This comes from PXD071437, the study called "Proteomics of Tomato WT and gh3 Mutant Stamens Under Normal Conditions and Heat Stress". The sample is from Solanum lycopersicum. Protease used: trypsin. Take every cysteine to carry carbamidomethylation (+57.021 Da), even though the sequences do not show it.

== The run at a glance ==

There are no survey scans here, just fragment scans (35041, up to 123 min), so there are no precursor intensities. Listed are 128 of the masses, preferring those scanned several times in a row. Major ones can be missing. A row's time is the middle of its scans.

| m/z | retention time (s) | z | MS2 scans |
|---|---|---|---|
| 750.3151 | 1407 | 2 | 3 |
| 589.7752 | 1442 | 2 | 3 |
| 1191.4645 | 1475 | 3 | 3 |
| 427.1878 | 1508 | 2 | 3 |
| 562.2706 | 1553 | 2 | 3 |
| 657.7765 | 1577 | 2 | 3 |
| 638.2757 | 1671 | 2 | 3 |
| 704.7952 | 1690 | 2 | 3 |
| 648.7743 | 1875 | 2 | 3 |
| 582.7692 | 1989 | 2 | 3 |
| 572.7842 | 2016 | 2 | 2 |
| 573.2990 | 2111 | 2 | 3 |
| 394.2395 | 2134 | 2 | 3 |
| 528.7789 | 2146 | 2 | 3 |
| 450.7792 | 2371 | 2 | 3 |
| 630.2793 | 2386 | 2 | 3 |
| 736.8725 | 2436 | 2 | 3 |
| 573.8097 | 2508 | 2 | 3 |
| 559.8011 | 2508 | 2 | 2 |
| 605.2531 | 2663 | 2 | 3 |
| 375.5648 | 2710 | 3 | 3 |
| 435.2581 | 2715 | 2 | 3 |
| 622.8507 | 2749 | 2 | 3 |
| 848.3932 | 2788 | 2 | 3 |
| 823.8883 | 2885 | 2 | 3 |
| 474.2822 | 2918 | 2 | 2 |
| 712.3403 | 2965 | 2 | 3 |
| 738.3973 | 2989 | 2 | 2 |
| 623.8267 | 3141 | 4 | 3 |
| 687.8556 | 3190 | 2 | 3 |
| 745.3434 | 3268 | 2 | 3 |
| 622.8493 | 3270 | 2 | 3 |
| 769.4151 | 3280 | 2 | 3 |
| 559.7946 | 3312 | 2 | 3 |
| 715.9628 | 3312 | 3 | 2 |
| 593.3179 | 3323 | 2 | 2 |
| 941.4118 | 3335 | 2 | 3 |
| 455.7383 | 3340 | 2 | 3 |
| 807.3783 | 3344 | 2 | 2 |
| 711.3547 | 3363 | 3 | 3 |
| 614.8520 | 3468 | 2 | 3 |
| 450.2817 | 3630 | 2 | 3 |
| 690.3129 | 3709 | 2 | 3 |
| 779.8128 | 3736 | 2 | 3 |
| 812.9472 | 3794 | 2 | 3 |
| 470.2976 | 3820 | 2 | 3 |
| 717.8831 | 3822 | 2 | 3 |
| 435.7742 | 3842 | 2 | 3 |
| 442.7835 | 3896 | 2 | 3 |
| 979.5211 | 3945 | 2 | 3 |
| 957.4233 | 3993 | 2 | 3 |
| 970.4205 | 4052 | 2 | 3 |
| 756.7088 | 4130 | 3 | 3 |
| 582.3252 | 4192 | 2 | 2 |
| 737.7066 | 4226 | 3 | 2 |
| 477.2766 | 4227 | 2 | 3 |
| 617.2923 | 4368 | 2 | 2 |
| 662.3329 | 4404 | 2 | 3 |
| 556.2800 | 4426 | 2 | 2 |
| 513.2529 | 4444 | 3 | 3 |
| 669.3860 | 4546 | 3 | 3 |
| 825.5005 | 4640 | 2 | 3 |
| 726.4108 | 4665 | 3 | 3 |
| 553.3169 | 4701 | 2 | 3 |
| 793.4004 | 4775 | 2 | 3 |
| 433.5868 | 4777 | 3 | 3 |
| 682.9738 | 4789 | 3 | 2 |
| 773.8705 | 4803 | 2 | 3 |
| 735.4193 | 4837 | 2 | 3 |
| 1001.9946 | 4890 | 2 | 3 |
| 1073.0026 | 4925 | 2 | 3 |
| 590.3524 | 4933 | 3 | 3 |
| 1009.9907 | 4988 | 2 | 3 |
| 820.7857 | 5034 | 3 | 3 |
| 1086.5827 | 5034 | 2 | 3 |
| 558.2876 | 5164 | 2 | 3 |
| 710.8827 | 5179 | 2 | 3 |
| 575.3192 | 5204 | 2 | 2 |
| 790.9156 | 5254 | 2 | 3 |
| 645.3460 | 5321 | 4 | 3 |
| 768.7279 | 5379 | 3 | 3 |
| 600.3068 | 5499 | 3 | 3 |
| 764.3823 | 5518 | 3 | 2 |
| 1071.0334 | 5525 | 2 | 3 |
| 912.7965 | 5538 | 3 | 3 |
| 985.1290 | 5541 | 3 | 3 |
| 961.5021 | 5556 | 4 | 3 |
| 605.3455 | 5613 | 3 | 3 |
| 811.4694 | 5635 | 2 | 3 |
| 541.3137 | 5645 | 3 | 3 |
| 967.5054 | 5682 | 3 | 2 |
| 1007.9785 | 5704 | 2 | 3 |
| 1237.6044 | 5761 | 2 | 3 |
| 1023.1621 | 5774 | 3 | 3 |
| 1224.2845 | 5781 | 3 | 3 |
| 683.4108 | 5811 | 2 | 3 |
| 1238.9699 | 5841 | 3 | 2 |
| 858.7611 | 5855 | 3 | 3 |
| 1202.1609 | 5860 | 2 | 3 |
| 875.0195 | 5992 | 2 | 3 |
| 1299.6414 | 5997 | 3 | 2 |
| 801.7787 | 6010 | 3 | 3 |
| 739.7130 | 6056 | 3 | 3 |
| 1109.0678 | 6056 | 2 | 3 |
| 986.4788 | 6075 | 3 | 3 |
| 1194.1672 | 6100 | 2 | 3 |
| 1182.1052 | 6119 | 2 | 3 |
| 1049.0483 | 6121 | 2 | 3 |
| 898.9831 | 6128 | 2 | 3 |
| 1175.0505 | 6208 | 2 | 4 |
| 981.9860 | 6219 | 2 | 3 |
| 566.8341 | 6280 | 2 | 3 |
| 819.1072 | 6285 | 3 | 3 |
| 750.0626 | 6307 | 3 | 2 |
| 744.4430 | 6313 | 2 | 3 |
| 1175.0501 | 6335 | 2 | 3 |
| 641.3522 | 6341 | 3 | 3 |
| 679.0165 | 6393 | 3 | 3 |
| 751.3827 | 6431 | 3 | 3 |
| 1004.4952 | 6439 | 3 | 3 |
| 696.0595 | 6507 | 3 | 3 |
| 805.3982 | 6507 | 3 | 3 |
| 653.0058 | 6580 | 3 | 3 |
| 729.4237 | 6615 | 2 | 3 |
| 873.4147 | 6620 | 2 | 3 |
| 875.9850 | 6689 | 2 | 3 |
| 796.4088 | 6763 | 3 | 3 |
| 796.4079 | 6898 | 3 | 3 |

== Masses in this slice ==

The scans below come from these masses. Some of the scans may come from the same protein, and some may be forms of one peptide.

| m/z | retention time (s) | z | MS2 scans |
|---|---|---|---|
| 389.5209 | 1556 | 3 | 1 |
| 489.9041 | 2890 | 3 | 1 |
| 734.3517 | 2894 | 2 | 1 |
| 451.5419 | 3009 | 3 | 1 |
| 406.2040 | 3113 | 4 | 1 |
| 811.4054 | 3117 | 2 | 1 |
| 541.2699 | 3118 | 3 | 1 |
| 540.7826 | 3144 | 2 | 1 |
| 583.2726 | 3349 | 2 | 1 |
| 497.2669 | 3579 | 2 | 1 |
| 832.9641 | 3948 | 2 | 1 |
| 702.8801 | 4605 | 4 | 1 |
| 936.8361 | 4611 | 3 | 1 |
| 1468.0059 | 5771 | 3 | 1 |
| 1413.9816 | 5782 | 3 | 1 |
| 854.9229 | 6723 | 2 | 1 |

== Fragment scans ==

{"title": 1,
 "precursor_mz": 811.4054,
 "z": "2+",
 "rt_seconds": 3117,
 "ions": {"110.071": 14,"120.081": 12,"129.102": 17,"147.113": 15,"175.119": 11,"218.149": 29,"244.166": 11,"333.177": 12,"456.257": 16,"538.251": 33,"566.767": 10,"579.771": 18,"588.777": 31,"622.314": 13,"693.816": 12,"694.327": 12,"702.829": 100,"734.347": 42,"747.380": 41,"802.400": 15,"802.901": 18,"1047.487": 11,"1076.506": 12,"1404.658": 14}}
Call: LRADYDFGHTLDAK (99%)
Protein: Protein disulfide-isomerase (A0A3Q7GX88)
Identified fragments: 110.071 immonium H, 120.081 immonium F, 129.102 y1-18, 147.113 y1, 218.149 y2, 333.177 y3, 456.257 b4, 538.251 b9(2+), 579.771 b10-18(2+), 588.777 b10(2+), 702.829 b12(2+), 734.347 b6, 802.400 parent-18(2+), 802.901 parent-18(2+) 13C, 1404.658 b12

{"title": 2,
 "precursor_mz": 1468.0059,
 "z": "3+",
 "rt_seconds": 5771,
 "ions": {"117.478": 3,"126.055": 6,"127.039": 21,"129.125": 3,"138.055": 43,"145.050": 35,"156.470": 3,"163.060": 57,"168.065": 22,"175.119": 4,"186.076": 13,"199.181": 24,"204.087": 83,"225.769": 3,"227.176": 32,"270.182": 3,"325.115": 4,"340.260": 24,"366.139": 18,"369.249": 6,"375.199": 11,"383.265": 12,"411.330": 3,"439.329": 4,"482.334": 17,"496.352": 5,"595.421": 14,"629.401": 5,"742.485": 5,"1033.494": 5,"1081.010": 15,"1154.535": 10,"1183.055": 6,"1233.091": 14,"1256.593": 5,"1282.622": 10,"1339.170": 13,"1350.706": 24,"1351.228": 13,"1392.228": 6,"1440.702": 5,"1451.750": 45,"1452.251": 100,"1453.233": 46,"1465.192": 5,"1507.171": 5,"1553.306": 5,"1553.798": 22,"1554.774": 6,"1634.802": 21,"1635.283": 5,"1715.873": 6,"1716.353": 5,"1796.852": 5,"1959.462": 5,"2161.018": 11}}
Call: IIIVGVFPEFSGEKFEN[Glycan:HexNAc2Hex8]FTAVAER (90%)
Protein: Protein disulfide-isomerase (A0A3Q7GX88)
Identified fragments: 138.055 ox HexNAc fragment, 168.065 ox HexNAc-2H2O, 175.119 y1, 186.076 ox HexNAc-H2O, 199.181 a2, 204.087 ox HexNAc, 227.176 b2, 270.182 internal IVG, 340.260 b3, 366.139 ox HexHexNAc, 369.249 internal IVGV, 375.199 y3, 383.265 internal IIVG, 411.330 a4, 439.329 b4, 496.352 b5, 595.421 b6, 742.485 b7, 1440.702 y12, 1451.750 Y1(2+), 1452.251 Y1(2+) 13C, 1553.306 Y2(2+)

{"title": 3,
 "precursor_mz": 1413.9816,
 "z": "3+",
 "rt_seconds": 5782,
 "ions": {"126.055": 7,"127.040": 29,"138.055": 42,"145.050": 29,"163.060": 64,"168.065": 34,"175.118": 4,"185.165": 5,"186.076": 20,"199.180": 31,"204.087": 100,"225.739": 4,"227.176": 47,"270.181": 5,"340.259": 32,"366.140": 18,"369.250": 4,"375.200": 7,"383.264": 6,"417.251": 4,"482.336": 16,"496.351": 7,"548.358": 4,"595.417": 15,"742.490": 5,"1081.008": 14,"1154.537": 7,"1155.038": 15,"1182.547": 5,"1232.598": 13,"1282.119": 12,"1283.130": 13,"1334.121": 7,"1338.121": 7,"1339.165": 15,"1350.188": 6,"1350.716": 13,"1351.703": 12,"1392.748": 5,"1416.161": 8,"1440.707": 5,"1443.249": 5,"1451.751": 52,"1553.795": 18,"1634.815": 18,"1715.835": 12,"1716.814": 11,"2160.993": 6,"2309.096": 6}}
Call: IIIVGVFPEFSGEKFEN[Glycan:HexNAc2Hex7]FTAVAER (90%)
Protein: Protein disulfide-isomerase (A0A3Q7GX88)
Identified fragments: 138.055 ox HexNAc fragment, 168.065 ox HexNAc-2H2O, 175.118 y1, 186.076 ox HexNAc-H2O, 199.180 a2, 204.087 ox HexNAc, 227.176 b2, 270.181 internal IVG, 340.259 b3, 366.140 ox HexHexNAc, 369.250 internal IVGV, 375.200 y3, 383.264 internal IIVG, 496.351 b5, 595.417 b6, 742.490 b7, 1350.188 Y0(2+), 1440.707 y12, 1451.751 Y1(2+)

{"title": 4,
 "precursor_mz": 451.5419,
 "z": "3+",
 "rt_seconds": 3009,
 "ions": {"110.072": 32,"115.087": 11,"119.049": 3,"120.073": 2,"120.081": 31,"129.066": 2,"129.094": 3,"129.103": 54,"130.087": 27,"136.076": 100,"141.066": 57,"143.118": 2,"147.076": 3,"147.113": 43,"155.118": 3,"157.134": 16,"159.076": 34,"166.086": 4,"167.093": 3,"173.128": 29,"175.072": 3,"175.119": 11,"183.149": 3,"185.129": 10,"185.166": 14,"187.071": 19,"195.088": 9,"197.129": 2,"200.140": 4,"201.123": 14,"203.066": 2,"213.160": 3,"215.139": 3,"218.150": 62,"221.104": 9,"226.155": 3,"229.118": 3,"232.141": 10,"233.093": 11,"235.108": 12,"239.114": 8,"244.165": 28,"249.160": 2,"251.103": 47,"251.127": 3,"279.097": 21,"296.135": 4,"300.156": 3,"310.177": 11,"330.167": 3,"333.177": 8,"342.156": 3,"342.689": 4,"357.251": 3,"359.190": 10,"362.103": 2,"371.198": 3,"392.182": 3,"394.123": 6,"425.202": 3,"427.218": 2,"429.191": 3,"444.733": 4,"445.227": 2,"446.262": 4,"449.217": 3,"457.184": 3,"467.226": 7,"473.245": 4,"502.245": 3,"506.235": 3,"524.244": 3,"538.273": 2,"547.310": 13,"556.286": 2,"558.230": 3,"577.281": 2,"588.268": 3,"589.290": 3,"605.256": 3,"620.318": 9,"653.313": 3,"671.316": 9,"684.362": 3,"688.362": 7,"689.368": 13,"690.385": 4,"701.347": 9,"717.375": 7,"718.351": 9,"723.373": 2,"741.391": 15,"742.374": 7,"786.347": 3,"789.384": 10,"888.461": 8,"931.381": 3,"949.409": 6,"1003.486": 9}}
Against scan 1, this peptide measures about 269.19 Da lighter. The peaks in common include scan 1's y1, y2 and y3. Moved by the same mass: that scan's b4 to 187.071 (b2 here).
Call: ADYDFGHTLDAK (99%)
Protein: Protein disulfide-isomerase (A0A3Q7GX88)
Identified fragments: 110.072 immonium H, 120.081 immonium F, 129.103 y1-18, 130.087 y1-17, 136.076 immonium Y, 147.113 y1, 159.076 a2, 167.093 y3(2+), 187.071 b2, 195.088 internal GH, 197.129 internal TL-18, 200.140 y2-18, 201.123 y2-17, 215.139 internal TL, 218.150 y2, 221.104 internal HT-18, 229.118 internal LD, 239.114 internal HT, 251.103 internal DY-28, 279.097 internal DY, 296.135 internal GHT, 300.156 internal LDA, 330.167 internal TLD, 333.177 y3, 342.156 internal FGH, 342.689 y6(2+), 371.198 y7(2+), 394.123 internal DYD, 444.733 y8(2+), 446.262 y4, 457.184 internal DFGH, 467.226 internal HTLD, 502.245 y9(2+), 547.310 y5, 684.362 y6, 723.373 y7-18, 741.391 y7, 888.461 y8, 1003.486 y9

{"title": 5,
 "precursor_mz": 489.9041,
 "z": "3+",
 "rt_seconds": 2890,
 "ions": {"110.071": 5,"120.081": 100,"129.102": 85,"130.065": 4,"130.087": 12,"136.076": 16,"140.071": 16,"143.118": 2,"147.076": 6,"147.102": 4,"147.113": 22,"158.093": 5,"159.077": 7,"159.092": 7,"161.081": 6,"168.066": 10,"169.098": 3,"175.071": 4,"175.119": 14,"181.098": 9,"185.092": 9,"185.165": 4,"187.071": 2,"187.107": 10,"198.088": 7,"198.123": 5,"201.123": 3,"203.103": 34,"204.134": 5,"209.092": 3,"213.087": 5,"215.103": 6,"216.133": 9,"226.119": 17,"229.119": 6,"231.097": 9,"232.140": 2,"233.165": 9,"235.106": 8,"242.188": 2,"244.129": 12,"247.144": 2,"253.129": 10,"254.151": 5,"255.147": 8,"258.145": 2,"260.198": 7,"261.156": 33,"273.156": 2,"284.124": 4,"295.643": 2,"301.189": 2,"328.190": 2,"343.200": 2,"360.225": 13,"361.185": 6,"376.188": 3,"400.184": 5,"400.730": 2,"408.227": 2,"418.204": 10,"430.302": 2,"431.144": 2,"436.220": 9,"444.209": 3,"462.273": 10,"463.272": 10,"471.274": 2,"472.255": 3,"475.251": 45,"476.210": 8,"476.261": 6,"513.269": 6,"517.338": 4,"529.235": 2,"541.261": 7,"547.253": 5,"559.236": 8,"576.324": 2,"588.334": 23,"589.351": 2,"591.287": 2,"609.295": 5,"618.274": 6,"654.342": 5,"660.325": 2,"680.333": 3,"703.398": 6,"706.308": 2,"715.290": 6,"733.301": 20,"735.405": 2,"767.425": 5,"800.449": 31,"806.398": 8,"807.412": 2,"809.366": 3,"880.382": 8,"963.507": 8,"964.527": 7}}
Call: SSKDAEDFIDVNK (99%)
Protein: Protein disulfide-isomerase (A0A3Q7GX88)
Identified fragments: 120.081 immonium F, 129.102 y1-18, 130.087 y1-17, 147.076 a2, 147.113 y1, 175.071 b2, 244.129 y2-17, 261.156 y2, 328.190 internal IDV, 343.200 y3-17, 360.225 y3, 376.188 internal DFI, 400.184 b4-18, 431.144 internal DAED, 444.209 internal KDAE, 475.251 y4, 588.334 y5, 618.274 b6, 715.290 b7-18, 733.301 b7, 735.405 y6

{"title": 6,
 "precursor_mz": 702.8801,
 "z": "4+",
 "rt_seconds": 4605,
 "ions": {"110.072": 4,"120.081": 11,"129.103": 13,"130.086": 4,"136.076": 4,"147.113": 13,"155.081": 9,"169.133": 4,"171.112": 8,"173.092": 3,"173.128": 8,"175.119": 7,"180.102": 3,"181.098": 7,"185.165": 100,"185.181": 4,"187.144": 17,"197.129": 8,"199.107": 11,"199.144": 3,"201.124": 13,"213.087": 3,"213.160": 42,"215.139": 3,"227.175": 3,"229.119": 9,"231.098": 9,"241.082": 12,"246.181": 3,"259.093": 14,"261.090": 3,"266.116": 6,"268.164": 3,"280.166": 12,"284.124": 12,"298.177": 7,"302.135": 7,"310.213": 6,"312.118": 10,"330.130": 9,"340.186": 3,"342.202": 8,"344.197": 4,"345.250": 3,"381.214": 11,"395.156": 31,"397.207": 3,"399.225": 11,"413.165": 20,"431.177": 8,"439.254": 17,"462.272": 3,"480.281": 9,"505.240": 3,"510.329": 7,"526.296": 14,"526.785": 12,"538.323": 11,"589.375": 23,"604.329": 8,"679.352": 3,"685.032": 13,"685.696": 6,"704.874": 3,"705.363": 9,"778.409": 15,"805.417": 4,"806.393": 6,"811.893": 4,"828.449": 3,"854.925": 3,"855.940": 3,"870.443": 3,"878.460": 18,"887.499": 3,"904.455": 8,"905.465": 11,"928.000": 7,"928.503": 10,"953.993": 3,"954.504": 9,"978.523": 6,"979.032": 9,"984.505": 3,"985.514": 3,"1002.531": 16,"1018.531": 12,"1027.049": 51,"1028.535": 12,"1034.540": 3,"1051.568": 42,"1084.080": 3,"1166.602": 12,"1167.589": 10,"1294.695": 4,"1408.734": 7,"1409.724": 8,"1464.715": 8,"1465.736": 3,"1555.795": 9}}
Call: LVEEATIPTVTVFNKDPNNHPFVVK (99%)
Protein: Protein disulfide-isomerase (A0A3Q7GX88)
Identified fragments: 110.072 immonium H, 120.081 immonium F, 129.103 y1-18, 130.086 y1-17, 147.113 y1, 155.081 internal AT-18, 171.112 internal PT-28, 173.092 internal AT, 173.128 y3(2+), 181.098 internal PT-18, 185.165 a2, 187.144 internal TI-28, 197.129 internal TI-18, 199.107 internal PT, 199.144 internal VV, 201.124 internal TV, 213.087 internal DP, 213.160 b2, 215.139 internal TI, 229.119 internal VE, 231.098 internal EE-28, 241.082 internal EE-18, 246.181 y2, 259.093 internal EE, 280.166 internal PTV-18, 284.124 internal EAT-18, 298.177 internal PTV, 302.135 internal EAT, 312.118 internal EEA-18, 330.130 internal EEA, 342.202 b3, 344.197 internal PFV, 345.250 y3, 399.225 internal PTVT, 431.177 internal EEAT, 505.240 internal FNKD, 526.296 y9(2+), 589.375 y5, 685.032 y18(3+), 704.874 y12(2+), 778.409 y13(2+), 878.460 y15(2+), 928.000 b17(2+), 928.503 b17(2+) 13C, 954.504 b9, 978.523 y17(2+), 979.032 y17(2+) 13C, 1018.531 y18-17(2+), 1027.049 y18(2+), 1034.540 y9-17, 1051.568 y9, 1166.602 y10, 1294.695 y11, 1408.734 y12, 1555.795 y13

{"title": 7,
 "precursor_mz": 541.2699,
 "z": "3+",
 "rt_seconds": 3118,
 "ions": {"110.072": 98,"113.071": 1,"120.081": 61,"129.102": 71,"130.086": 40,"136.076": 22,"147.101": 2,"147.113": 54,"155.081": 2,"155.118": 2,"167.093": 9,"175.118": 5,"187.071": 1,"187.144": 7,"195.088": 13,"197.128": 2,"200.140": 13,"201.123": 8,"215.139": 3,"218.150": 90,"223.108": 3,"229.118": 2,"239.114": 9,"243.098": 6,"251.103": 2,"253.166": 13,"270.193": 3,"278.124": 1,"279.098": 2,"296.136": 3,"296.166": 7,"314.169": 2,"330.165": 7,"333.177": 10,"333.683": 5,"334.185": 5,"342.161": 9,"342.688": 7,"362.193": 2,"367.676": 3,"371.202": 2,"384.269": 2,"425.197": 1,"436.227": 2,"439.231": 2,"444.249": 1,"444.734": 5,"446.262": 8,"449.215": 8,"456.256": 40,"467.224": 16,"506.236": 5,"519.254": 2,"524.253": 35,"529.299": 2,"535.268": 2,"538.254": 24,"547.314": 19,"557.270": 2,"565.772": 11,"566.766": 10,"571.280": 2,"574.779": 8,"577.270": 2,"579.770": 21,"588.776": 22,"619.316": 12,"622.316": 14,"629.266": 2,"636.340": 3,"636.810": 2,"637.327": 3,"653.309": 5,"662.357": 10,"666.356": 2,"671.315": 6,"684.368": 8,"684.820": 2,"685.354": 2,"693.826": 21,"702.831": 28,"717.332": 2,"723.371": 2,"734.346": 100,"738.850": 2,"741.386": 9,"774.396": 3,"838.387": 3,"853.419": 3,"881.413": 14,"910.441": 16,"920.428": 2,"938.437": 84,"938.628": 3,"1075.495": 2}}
Same neutral mass as scan 1, in a different charge state and at about the same time. Shared peaks include that scan's b4, b6, b9(2+), b10(2+), b12(2+), y1, y2 and y3.
Call: LRADYDFGHTLDAK (99%)
Protein: Protein disulfide-isomerase (A0A3Q7GX88)
Identified fragments: 110.072 immonium H, 120.081 immonium F, 129.102 y1-18, 130.086 y1-17, 136.076 immonium Y, 147.113 y1, 167.093 y3(2+), 187.071 internal AD, 187.144 internal TL-28, 195.088 internal GH, 197.128 internal TL-18, 200.140 y2-18, 201.123 y2-17, 215.139 internal TL, 218.150 y2, 229.118 internal LD, 239.114 internal HT, 251.103 internal DY-28, 253.166 b2-17, 270.193 b2, 278.124 internal GHT-18, 279.098 internal DY, 296.136 internal GHT, 330.165 internal TLD, 333.177 y3, 333.683 y6-18(2+), 342.688 y6(2+), 362.193 y7-18(2+), 367.676 b6(2+), 371.202 y7(2+), 439.231 b4-17, 444.734 y8(2+), 446.262 y4, 456.256 b4, 467.224 internal HTLD, 506.236 internal RADY, 529.299 y5-18, 535.268 parent-18(3+), 538.254 b9(2+), 547.314 y5, 574.779 y10-18(2+), 579.770 b10-18(2+), 588.776 b10(2+), 619.316 b5, 636.810 b11-17(2+), 666.356 y6-18, 684.368 y6, 693.826 b12-18(2+), 702.831 b12(2+), 717.332 b6-17, 723.371 y7-18, 734.346 b6, 741.386 y7, 853.419 a7, 881.413 b7, 910.441 a8, 920.428 b8-18, 938.437 b8, 1075.495 b9

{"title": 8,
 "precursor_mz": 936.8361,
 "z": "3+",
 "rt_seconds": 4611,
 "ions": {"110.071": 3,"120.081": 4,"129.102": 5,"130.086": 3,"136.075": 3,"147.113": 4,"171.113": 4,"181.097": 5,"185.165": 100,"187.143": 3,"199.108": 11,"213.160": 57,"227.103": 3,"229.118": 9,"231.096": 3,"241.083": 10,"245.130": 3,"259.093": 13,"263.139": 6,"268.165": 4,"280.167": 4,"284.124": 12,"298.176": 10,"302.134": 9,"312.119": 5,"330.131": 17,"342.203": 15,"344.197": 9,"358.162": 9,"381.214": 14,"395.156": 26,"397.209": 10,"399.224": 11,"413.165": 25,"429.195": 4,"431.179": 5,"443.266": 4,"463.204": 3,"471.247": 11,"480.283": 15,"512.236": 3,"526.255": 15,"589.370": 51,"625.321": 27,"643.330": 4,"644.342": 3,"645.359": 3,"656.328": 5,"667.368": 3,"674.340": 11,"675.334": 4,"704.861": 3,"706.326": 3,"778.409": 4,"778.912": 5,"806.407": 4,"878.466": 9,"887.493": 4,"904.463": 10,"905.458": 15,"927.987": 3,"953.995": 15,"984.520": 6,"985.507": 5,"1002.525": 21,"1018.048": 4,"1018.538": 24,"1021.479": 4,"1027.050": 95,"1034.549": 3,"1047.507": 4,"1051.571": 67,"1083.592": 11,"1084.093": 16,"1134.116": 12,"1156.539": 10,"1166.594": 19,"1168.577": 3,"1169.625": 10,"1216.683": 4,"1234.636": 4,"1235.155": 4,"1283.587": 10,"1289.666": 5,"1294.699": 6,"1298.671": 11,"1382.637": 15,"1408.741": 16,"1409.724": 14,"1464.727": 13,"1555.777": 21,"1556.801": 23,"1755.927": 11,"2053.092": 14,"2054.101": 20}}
Same neutral mass as scan 6, in a different charge state and at about the same time. The peaks in common include that scan's y9, y10, y11, y12, y12(2+), y13(2+), y15(2+) and y18(2+).
Call: LVEEATIPTVTVFNKDPNNHPFVVK (99%)
Protein: Protein disulfide-isomerase (A0A3Q7GX88)
Identified fragments: 110.071 immonium H, 120.081 immonium F, 129.102 y1-18, 130.086 y1-17, 147.113 y1, 171.113 internal PT-28, 181.097 internal PT-18, 185.165 a2, 199.108 internal PT, 213.160 b2, 229.118 internal VE, 231.096 internal EE-28, 241.083 internal EE-18, 245.130 internal PF, 259.093 internal EE, 280.167 internal PTV-18, 284.124 internal EAT-18, 298.176 internal PTV, 302.134 internal EAT, 312.119 internal EEA-18, 330.131 internal EEA, 342.203 b3, 344.197 internal PFV, 358.162 internal VEE, 399.224 internal PTVT, 431.179 internal EEAT, 443.266 internal PFVV, 463.204 internal PNNH, 471.247 b4, 589.370 y5, 625.321 b6-18, 643.330 b6, 645.359 internal PTVTVF, 704.861 y12(2+), 778.409 y13(2+), 778.912 y13(2+) 13C, 878.466 y15(2+), 927.987 b17(2+), 1018.048 y18-18(2+), 1018.538 y18-17(2+), 1027.050 y18(2+), 1034.549 y9-17, 1051.571 y9, 1083.592 y19(2+), 1084.093 y19(2+) 13C, 1134.116 y20(2+), 1166.594 y10, 1169.625 y21(2+), 1289.666 y23-18(2+), 1294.699 y11, 1298.671 y23(2+), 1408.741 y12, 1755.927 y15, 2053.092 y18, 2054.101 y18 13C

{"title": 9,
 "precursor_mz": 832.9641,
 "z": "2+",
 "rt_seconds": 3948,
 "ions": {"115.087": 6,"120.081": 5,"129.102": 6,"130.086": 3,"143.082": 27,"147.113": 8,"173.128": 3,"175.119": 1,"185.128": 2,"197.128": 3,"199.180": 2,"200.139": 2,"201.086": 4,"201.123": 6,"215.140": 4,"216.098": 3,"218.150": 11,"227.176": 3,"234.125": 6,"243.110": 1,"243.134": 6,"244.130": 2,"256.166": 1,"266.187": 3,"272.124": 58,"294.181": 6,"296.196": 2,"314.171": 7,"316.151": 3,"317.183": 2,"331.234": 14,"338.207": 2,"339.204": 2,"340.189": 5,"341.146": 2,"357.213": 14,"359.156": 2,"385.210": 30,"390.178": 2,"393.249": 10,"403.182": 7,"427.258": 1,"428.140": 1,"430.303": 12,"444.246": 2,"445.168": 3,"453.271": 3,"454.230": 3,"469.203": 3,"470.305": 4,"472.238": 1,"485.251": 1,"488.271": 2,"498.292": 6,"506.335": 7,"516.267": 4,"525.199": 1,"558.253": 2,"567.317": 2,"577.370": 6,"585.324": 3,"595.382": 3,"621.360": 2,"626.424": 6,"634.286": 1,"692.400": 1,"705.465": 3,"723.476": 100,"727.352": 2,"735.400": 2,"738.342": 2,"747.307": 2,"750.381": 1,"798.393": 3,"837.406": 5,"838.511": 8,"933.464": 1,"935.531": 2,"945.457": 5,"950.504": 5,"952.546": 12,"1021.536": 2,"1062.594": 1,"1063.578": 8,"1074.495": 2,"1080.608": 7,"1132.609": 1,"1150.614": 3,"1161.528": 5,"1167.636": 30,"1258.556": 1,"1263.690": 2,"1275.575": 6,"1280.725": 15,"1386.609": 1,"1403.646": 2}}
Call: AAEILSQNDPPVVLAK (99%)
Protein: Protein disulfide-isomerase (A0A3Q7GX88)
Identified fragments: 115.087 a2, 129.102 y1-18, 130.086 y1-17, 143.082 b2, 147.113 y1, 185.128 internal LA, 197.128 internal PV, 199.180 internal IL-28, 200.139 y2-18, 201.086 internal AE, 201.123 y2-17, 215.140 internal EI-28, 216.098 internal SQ, 218.150 y2, 227.176 internal IL, 243.110 internal QN, 243.134 internal EI, 244.130 a3, 272.124 b3, 294.181 internal PPV, 296.196 internal PVV, 314.171 internal AEI, 331.234 y3, 357.213 a4, 385.210 b4, 393.249 internal PPVV, 427.258 internal AEIL, 430.303 y4, 445.168 internal SQND, 498.292 b5, 506.335 internal PPVVL, 567.317 b6-18, 577.370 internal PPVVLA, 585.324 b6, 626.424 y6, 723.476 y7, 838.511 y8, 952.546 y9, 1062.594 y10-18, 1063.578 y10-17, 1080.608 y10, 1150.614 y11-17, 1167.636 y11, 1263.690 y12-17, 1280.725 y12

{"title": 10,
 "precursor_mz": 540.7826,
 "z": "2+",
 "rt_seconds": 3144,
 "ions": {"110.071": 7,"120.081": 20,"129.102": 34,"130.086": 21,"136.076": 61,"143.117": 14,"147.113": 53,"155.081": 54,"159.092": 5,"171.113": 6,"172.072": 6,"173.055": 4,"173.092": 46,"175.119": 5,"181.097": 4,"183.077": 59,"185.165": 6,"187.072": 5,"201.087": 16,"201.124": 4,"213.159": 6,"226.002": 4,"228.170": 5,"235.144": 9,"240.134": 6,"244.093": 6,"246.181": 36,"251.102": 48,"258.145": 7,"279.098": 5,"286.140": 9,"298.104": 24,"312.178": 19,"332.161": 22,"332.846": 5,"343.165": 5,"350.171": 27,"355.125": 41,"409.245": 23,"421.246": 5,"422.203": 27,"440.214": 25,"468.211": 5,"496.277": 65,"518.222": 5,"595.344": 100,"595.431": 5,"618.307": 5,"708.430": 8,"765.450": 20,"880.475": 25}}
Call: EADGIVSYVK (99%)
Protein: Protein disulfide-isomerase (A0A3Q7GX88)
Identified fragments: 129.102 y1-18, 130.086 y1-17, 136.076 immonium Y, 143.117 internal GI-28, 147.113 y1, 171.113 internal GI, 173.055 internal DG, 173.092 a2, 183.077 b2-18, 185.165 internal IV-28, 187.072 internal AD, 201.087 b2, 213.159 internal IV, 228.170 y2-18, 244.093 internal ADG, 246.181 y2, 251.102 internal SY, 286.140 internal DGI, 298.104 b3-18, 332.161 internal VSY-18, 350.171 internal VSY, 355.125 b4-18, 409.245 y3, 468.211 b5-18, 496.277 y4, 595.344 y5, 708.430 y6, 765.450 y7, 880.475 y8

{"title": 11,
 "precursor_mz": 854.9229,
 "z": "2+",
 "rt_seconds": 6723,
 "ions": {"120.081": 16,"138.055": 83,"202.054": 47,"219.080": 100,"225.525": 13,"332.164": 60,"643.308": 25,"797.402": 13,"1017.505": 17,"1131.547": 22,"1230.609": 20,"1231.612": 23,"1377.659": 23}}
Call: AM[Oxidation]LFVNFNIFDSFK (90%)
Protein: Protein disulfide-isomerase (A0A3Q7GX88)
Identified fragments: 120.081 immonium F, 219.080 b2, 332.164 b3, 643.308 y5, 1017.505 y8, 1131.547 y9, 1230.609 y10, 1231.612 y10 13C

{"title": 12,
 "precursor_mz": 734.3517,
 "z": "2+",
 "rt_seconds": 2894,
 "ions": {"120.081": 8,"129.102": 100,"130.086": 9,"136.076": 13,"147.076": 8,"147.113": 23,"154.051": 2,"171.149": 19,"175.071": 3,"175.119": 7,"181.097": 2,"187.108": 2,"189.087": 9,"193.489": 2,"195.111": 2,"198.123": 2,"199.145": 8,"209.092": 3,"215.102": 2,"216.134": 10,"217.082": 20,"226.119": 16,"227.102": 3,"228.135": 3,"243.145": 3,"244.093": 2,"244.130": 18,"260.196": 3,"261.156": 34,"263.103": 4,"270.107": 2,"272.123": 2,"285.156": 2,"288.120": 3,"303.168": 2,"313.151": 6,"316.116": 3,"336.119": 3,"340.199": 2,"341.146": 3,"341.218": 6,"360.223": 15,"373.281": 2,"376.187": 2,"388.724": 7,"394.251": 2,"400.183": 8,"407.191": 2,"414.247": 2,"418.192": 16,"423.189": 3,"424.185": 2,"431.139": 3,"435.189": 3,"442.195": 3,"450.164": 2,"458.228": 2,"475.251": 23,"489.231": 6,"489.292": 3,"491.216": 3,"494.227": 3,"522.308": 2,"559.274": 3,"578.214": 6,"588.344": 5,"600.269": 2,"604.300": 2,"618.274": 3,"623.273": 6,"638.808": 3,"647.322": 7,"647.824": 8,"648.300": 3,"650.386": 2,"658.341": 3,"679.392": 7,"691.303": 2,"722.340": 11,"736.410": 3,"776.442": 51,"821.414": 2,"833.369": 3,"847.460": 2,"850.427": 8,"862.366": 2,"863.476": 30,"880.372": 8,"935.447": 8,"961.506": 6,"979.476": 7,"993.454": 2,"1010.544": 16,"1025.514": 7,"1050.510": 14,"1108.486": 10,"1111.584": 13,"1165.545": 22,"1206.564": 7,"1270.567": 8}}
The same neutral mass as scan 5, at another charge and at about the same time. The peaks in common include that scan's b2, b6, y1, y2, y3, y4 and y5.
Call: SSKDAEDFIDVNK (99%)
Protein: Protein disulfide-isomerase (A0A3Q7GX88)
Identified fragments: 120.081 immonium F, 129.102 y1-18, 130.086 y1-17, 147.076 a2, 147.113 y1, 175.071 b2, 243.145 y2-18, 244.130 y2-17, 261.156 y2, 285.156 b3-18, 303.168 b3, 316.116 internal DAE, 360.223 y3, 376.187 internal DFI, 400.183 b4-18, 418.192 b4, 431.139 internal DAED, 458.228 y4-17, 475.251 y4, 489.231 b5, 491.216 internal DFID, 588.344 y5, 600.269 b6-18, 618.274 b6, 638.808 y11-17(2+), 647.322 y11(2+), 647.824 y11(2+) 13C, 850.427 y7, 862.366 b8-18, 880.372 b8, 979.476 y8, 993.454 b9, 1050.510 y9, 1108.486 b10, 1165.545 y10

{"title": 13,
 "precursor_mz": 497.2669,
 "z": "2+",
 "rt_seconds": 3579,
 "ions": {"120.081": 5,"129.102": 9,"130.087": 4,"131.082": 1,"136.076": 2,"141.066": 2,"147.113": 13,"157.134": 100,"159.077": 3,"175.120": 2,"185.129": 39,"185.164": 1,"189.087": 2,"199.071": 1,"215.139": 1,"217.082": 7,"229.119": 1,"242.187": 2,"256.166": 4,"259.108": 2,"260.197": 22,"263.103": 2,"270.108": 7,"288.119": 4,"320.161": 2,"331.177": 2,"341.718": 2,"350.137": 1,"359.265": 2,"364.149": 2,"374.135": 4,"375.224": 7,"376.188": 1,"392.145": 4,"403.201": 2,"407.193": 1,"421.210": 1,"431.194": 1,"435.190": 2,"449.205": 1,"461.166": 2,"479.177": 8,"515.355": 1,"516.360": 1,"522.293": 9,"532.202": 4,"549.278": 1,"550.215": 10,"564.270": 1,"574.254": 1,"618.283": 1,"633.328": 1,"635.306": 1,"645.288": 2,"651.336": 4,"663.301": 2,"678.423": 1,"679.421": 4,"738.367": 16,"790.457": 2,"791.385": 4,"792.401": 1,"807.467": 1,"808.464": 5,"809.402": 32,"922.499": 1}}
Call: ALASEFDIK (99%)
Protein: Protein disulfide-isomerase (A0A3Q7GX88)
Identified fragments: 120.081 immonium F, 129.102 y1-18, 130.087 y1-17, 131.082 internal AS-28, 141.066 internal AS-18, 147.113 y1, 157.134 a2, 159.077 internal AS, 185.129 b2, 189.087 internal SE-28, 199.071 internal SE-18, 217.082 internal SE, 229.119 internal DI, 242.187 y2-18, 256.166 b3, 260.197 y2, 263.103 internal FD, 270.108 internal ASE-18, 288.119 internal ASE, 364.149 internal SEF, 374.135 internal EFD-18, 375.224 y3, 376.188 internal FDI, 392.145 internal EFD, 435.190 internal ASEF, 479.177 internal SEFD, 522.293 y4, 633.328 y5-18, 651.336 y5, 738.367 y6, 809.402 y7
Probably co-isolated: AIEYGVVLK, 2+, precursor 496.30. Ions: 359.265 y3, 515.355 y5, 678.423 y6, 807.467 y7

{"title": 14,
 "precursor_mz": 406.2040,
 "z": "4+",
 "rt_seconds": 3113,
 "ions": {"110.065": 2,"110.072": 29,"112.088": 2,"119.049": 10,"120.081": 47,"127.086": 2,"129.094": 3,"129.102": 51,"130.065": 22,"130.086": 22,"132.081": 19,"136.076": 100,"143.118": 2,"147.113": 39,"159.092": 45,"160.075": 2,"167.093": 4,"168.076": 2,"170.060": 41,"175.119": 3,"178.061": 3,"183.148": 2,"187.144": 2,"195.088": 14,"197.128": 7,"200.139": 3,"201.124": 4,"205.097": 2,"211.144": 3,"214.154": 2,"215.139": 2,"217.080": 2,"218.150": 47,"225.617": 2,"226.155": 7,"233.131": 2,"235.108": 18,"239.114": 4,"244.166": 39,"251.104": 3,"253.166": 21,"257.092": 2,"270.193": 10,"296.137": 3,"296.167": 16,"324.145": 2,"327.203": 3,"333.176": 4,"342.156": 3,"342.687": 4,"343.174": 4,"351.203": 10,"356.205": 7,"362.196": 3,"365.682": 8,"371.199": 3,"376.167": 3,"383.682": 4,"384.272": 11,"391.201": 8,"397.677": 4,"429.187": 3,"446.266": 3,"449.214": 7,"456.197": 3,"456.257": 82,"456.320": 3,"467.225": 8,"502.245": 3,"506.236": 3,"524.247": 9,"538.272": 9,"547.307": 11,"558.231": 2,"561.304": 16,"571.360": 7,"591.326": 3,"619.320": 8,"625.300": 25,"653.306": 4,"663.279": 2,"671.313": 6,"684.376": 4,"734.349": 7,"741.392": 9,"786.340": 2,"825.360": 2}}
The same neutral mass as scan 7, at another charge and at about the same time. The peaks in common include that scan's y3, y3(2+), y4, y5, y6, y6(2+), y7 and y7(2+).
Call: LRADYDFGHTLDAK (99%)
Protein: Protein disulfide-isomerase (A0A3Q7GX88)
Identified fragments: 110.072 immonium H, 112.088 immonium R-17, 120.081 immonium F, 127.086 b2-17(2+), 129.102 y1-18, 130.086 y1-17, 136.076 immonium Y, 147.113 y1, 167.093 y3(2+), 187.144 internal TL-28, 195.088 internal GH, 197.128 internal TL-18, 200.139 y2-18, 201.124 y2-17, 205.097 internal FG, 215.139 internal TL, 218.150 y2, 239.114 internal HT, 253.166 b2-17, 270.193 b2, 296.137 internal GHT, 333.176 y3, 342.156 internal FGH, 342.687 y6(2+), 343.174 internal RAD, 362.196 y7-18(2+), 371.199 y7(2+), 446.266 y4, 456.257 b4, 467.225 internal HTLD, 502.245 y9(2+), 506.236 internal RADY, 547.307 y5, 591.326 a5, 619.320 b5, 684.376 y6, 734.349 b6, 741.392 y7

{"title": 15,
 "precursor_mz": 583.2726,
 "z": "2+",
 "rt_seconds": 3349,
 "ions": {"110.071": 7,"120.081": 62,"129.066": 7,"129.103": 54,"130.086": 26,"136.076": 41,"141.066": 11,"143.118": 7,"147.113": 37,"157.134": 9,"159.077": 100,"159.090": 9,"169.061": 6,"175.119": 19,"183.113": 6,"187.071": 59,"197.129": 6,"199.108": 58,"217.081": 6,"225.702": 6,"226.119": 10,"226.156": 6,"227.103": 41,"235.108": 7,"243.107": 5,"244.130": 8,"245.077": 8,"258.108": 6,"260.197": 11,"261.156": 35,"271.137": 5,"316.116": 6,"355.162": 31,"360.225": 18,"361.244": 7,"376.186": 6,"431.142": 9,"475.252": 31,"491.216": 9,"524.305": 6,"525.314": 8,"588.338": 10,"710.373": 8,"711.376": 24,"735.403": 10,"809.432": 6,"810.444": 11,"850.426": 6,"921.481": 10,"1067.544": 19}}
Against scan 12, the neutral mass is about 302.16 Da lighter. The peaks in common include scan 12's y1, y2, y3, y4, y5 and y7. Moved by the same mass: scan 12's b5 to 187.071 (b2 here), b6 to 316.116 (b3 here).
Call: DAEDFIDVNK (99%)
Protein: Protein disulfide-isomerase (A0A3Q7GX88)
Identified fragments: 120.081 immonium F, 129.103 y1-18, 130.086 y1-17, 147.113 y1, 159.077 a2, 169.061 b2-18, 187.071 b2, 217.081 internal ED-28, 244.130 y2-17, 245.077 internal ED, 261.156 y2, 316.116 b3, 360.225 y3, 376.186 internal DFI, 431.142 b4, 475.252 y4, 491.216 internal DFID, 588.338 y5, 735.403 y6, 850.426 y7

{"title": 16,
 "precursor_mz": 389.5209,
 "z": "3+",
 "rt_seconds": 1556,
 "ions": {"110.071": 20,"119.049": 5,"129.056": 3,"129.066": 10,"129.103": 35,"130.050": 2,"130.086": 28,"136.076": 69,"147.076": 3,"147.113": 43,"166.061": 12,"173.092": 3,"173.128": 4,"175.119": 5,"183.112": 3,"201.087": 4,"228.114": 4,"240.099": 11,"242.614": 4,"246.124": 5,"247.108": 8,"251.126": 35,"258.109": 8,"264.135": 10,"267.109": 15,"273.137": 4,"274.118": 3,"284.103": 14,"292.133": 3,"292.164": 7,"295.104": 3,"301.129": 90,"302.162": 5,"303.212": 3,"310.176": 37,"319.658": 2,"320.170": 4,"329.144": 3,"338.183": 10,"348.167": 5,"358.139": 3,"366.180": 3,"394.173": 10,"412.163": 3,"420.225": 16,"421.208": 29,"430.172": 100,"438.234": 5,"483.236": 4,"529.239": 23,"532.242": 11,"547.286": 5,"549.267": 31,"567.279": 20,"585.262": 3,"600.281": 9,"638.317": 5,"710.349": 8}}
Call: YHEVAEQYK (99%)
Protein: Protein disulfide-isomerase (A0A3Q7GX88)
Identified fragments: 110.071 immonium H, 129.103 y1-18, 130.086 y1-17, 136.076 immonium Y, 147.076 y2-17(2+), 147.113 y1, 173.092 internal AE-28, 201.087 internal AE, 240.099 internal EQ-18, 258.109 internal EQ, 267.109 internal HE, 273.137 a2, 292.164 y2-18, 301.129 b2, 310.176 y2, 319.658 y5(2+), 329.144 internal AEQ, 348.167 internal HEV-18, 366.180 internal HEV, 412.163 b3-18, 420.225 y3-18, 421.208 y3-17, 430.172 b3, 438.234 y3, 529.239 b4, 549.267 y4-18, 567.279 y4, 600.281 b5, 638.317 y5

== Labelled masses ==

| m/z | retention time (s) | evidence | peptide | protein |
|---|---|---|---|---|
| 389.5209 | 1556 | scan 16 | YHEVAEQYK | Protein disulfide-isomerase (A0A3Q7GX88) |
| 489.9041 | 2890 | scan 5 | SSKDAEDFIDVNK | Protein disulfide-isomerase (A0A3Q7GX88) |
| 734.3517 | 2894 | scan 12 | SSKDAEDFIDVNK | Protein disulfide-isomerase (A0A3Q7GX88) |
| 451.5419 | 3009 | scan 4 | ADYDFGHTLDAK | Protein disulfide-isomerase (A0A3Q7GX88) |
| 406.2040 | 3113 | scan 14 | LRADYDFGHTLDAK | Protein disulfide-isomerase (A0A3Q7GX88) |
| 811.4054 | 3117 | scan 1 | LRADYDFGHTLDAK | Protein disulfide-isomerase (A0A3Q7GX88) |
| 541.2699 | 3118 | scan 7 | LRADYDFGHTLDAK | Protein disulfide-isomerase (A0A3Q7GX88) |
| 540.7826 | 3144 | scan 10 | EADGIVSYVK | Protein disulfide-isomerase (A0A3Q7GX88) |
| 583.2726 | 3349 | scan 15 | DAEDFIDVNK | Protein disulfide-isomerase (A0A3Q7GX88) |
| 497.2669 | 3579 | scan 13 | ALASEFDIK | Protein disulfide-isomerase (A0A3Q7GX88) |
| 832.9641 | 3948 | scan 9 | AAEILSQNDPPVVLAK | Protein disulfide-isomerase (A0A3Q7GX88) |
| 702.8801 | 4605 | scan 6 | LVEEATIPTVTVFNKDPNNHPFVVK | Protein disulfide-isomerase (A0A3Q7GX88) |
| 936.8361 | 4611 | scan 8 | LVEEATIPTVTVFNKDPNNHPFVVK | Protein disulfide-isomerase (A0A3Q7GX88) |
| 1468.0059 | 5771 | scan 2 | IIIVGVFPEFSGEKFEN[Glycan:HexNAc2Hex8]FTAVAER | Protein disulfide-isomerase (A0A3Q7GX88) |
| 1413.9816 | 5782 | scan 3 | IIIVGVFPEFSGEKFEN[Glycan:HexNAc2Hex7]FTAVAER | Protein disulfide-isomerase (A0A3Q7GX88) |
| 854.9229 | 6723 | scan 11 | AM[Oxidation]LFVNFNIFDSFK | Protein disulfide-isomerase (A0A3Q7GX88) |

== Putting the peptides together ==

- Scans 1, 2, 3, 4, 5, 6, 7, 8, 9, 10, 11, 12, 13, 14, 15 and 16: 11 peptides of Protein disulfide-isomerase (A0A3Q7GX88). These scans cover residues 75-90, 100-108, 131-140, 152-202, 240-264, 273-286 and 289-297 of its 518 residues.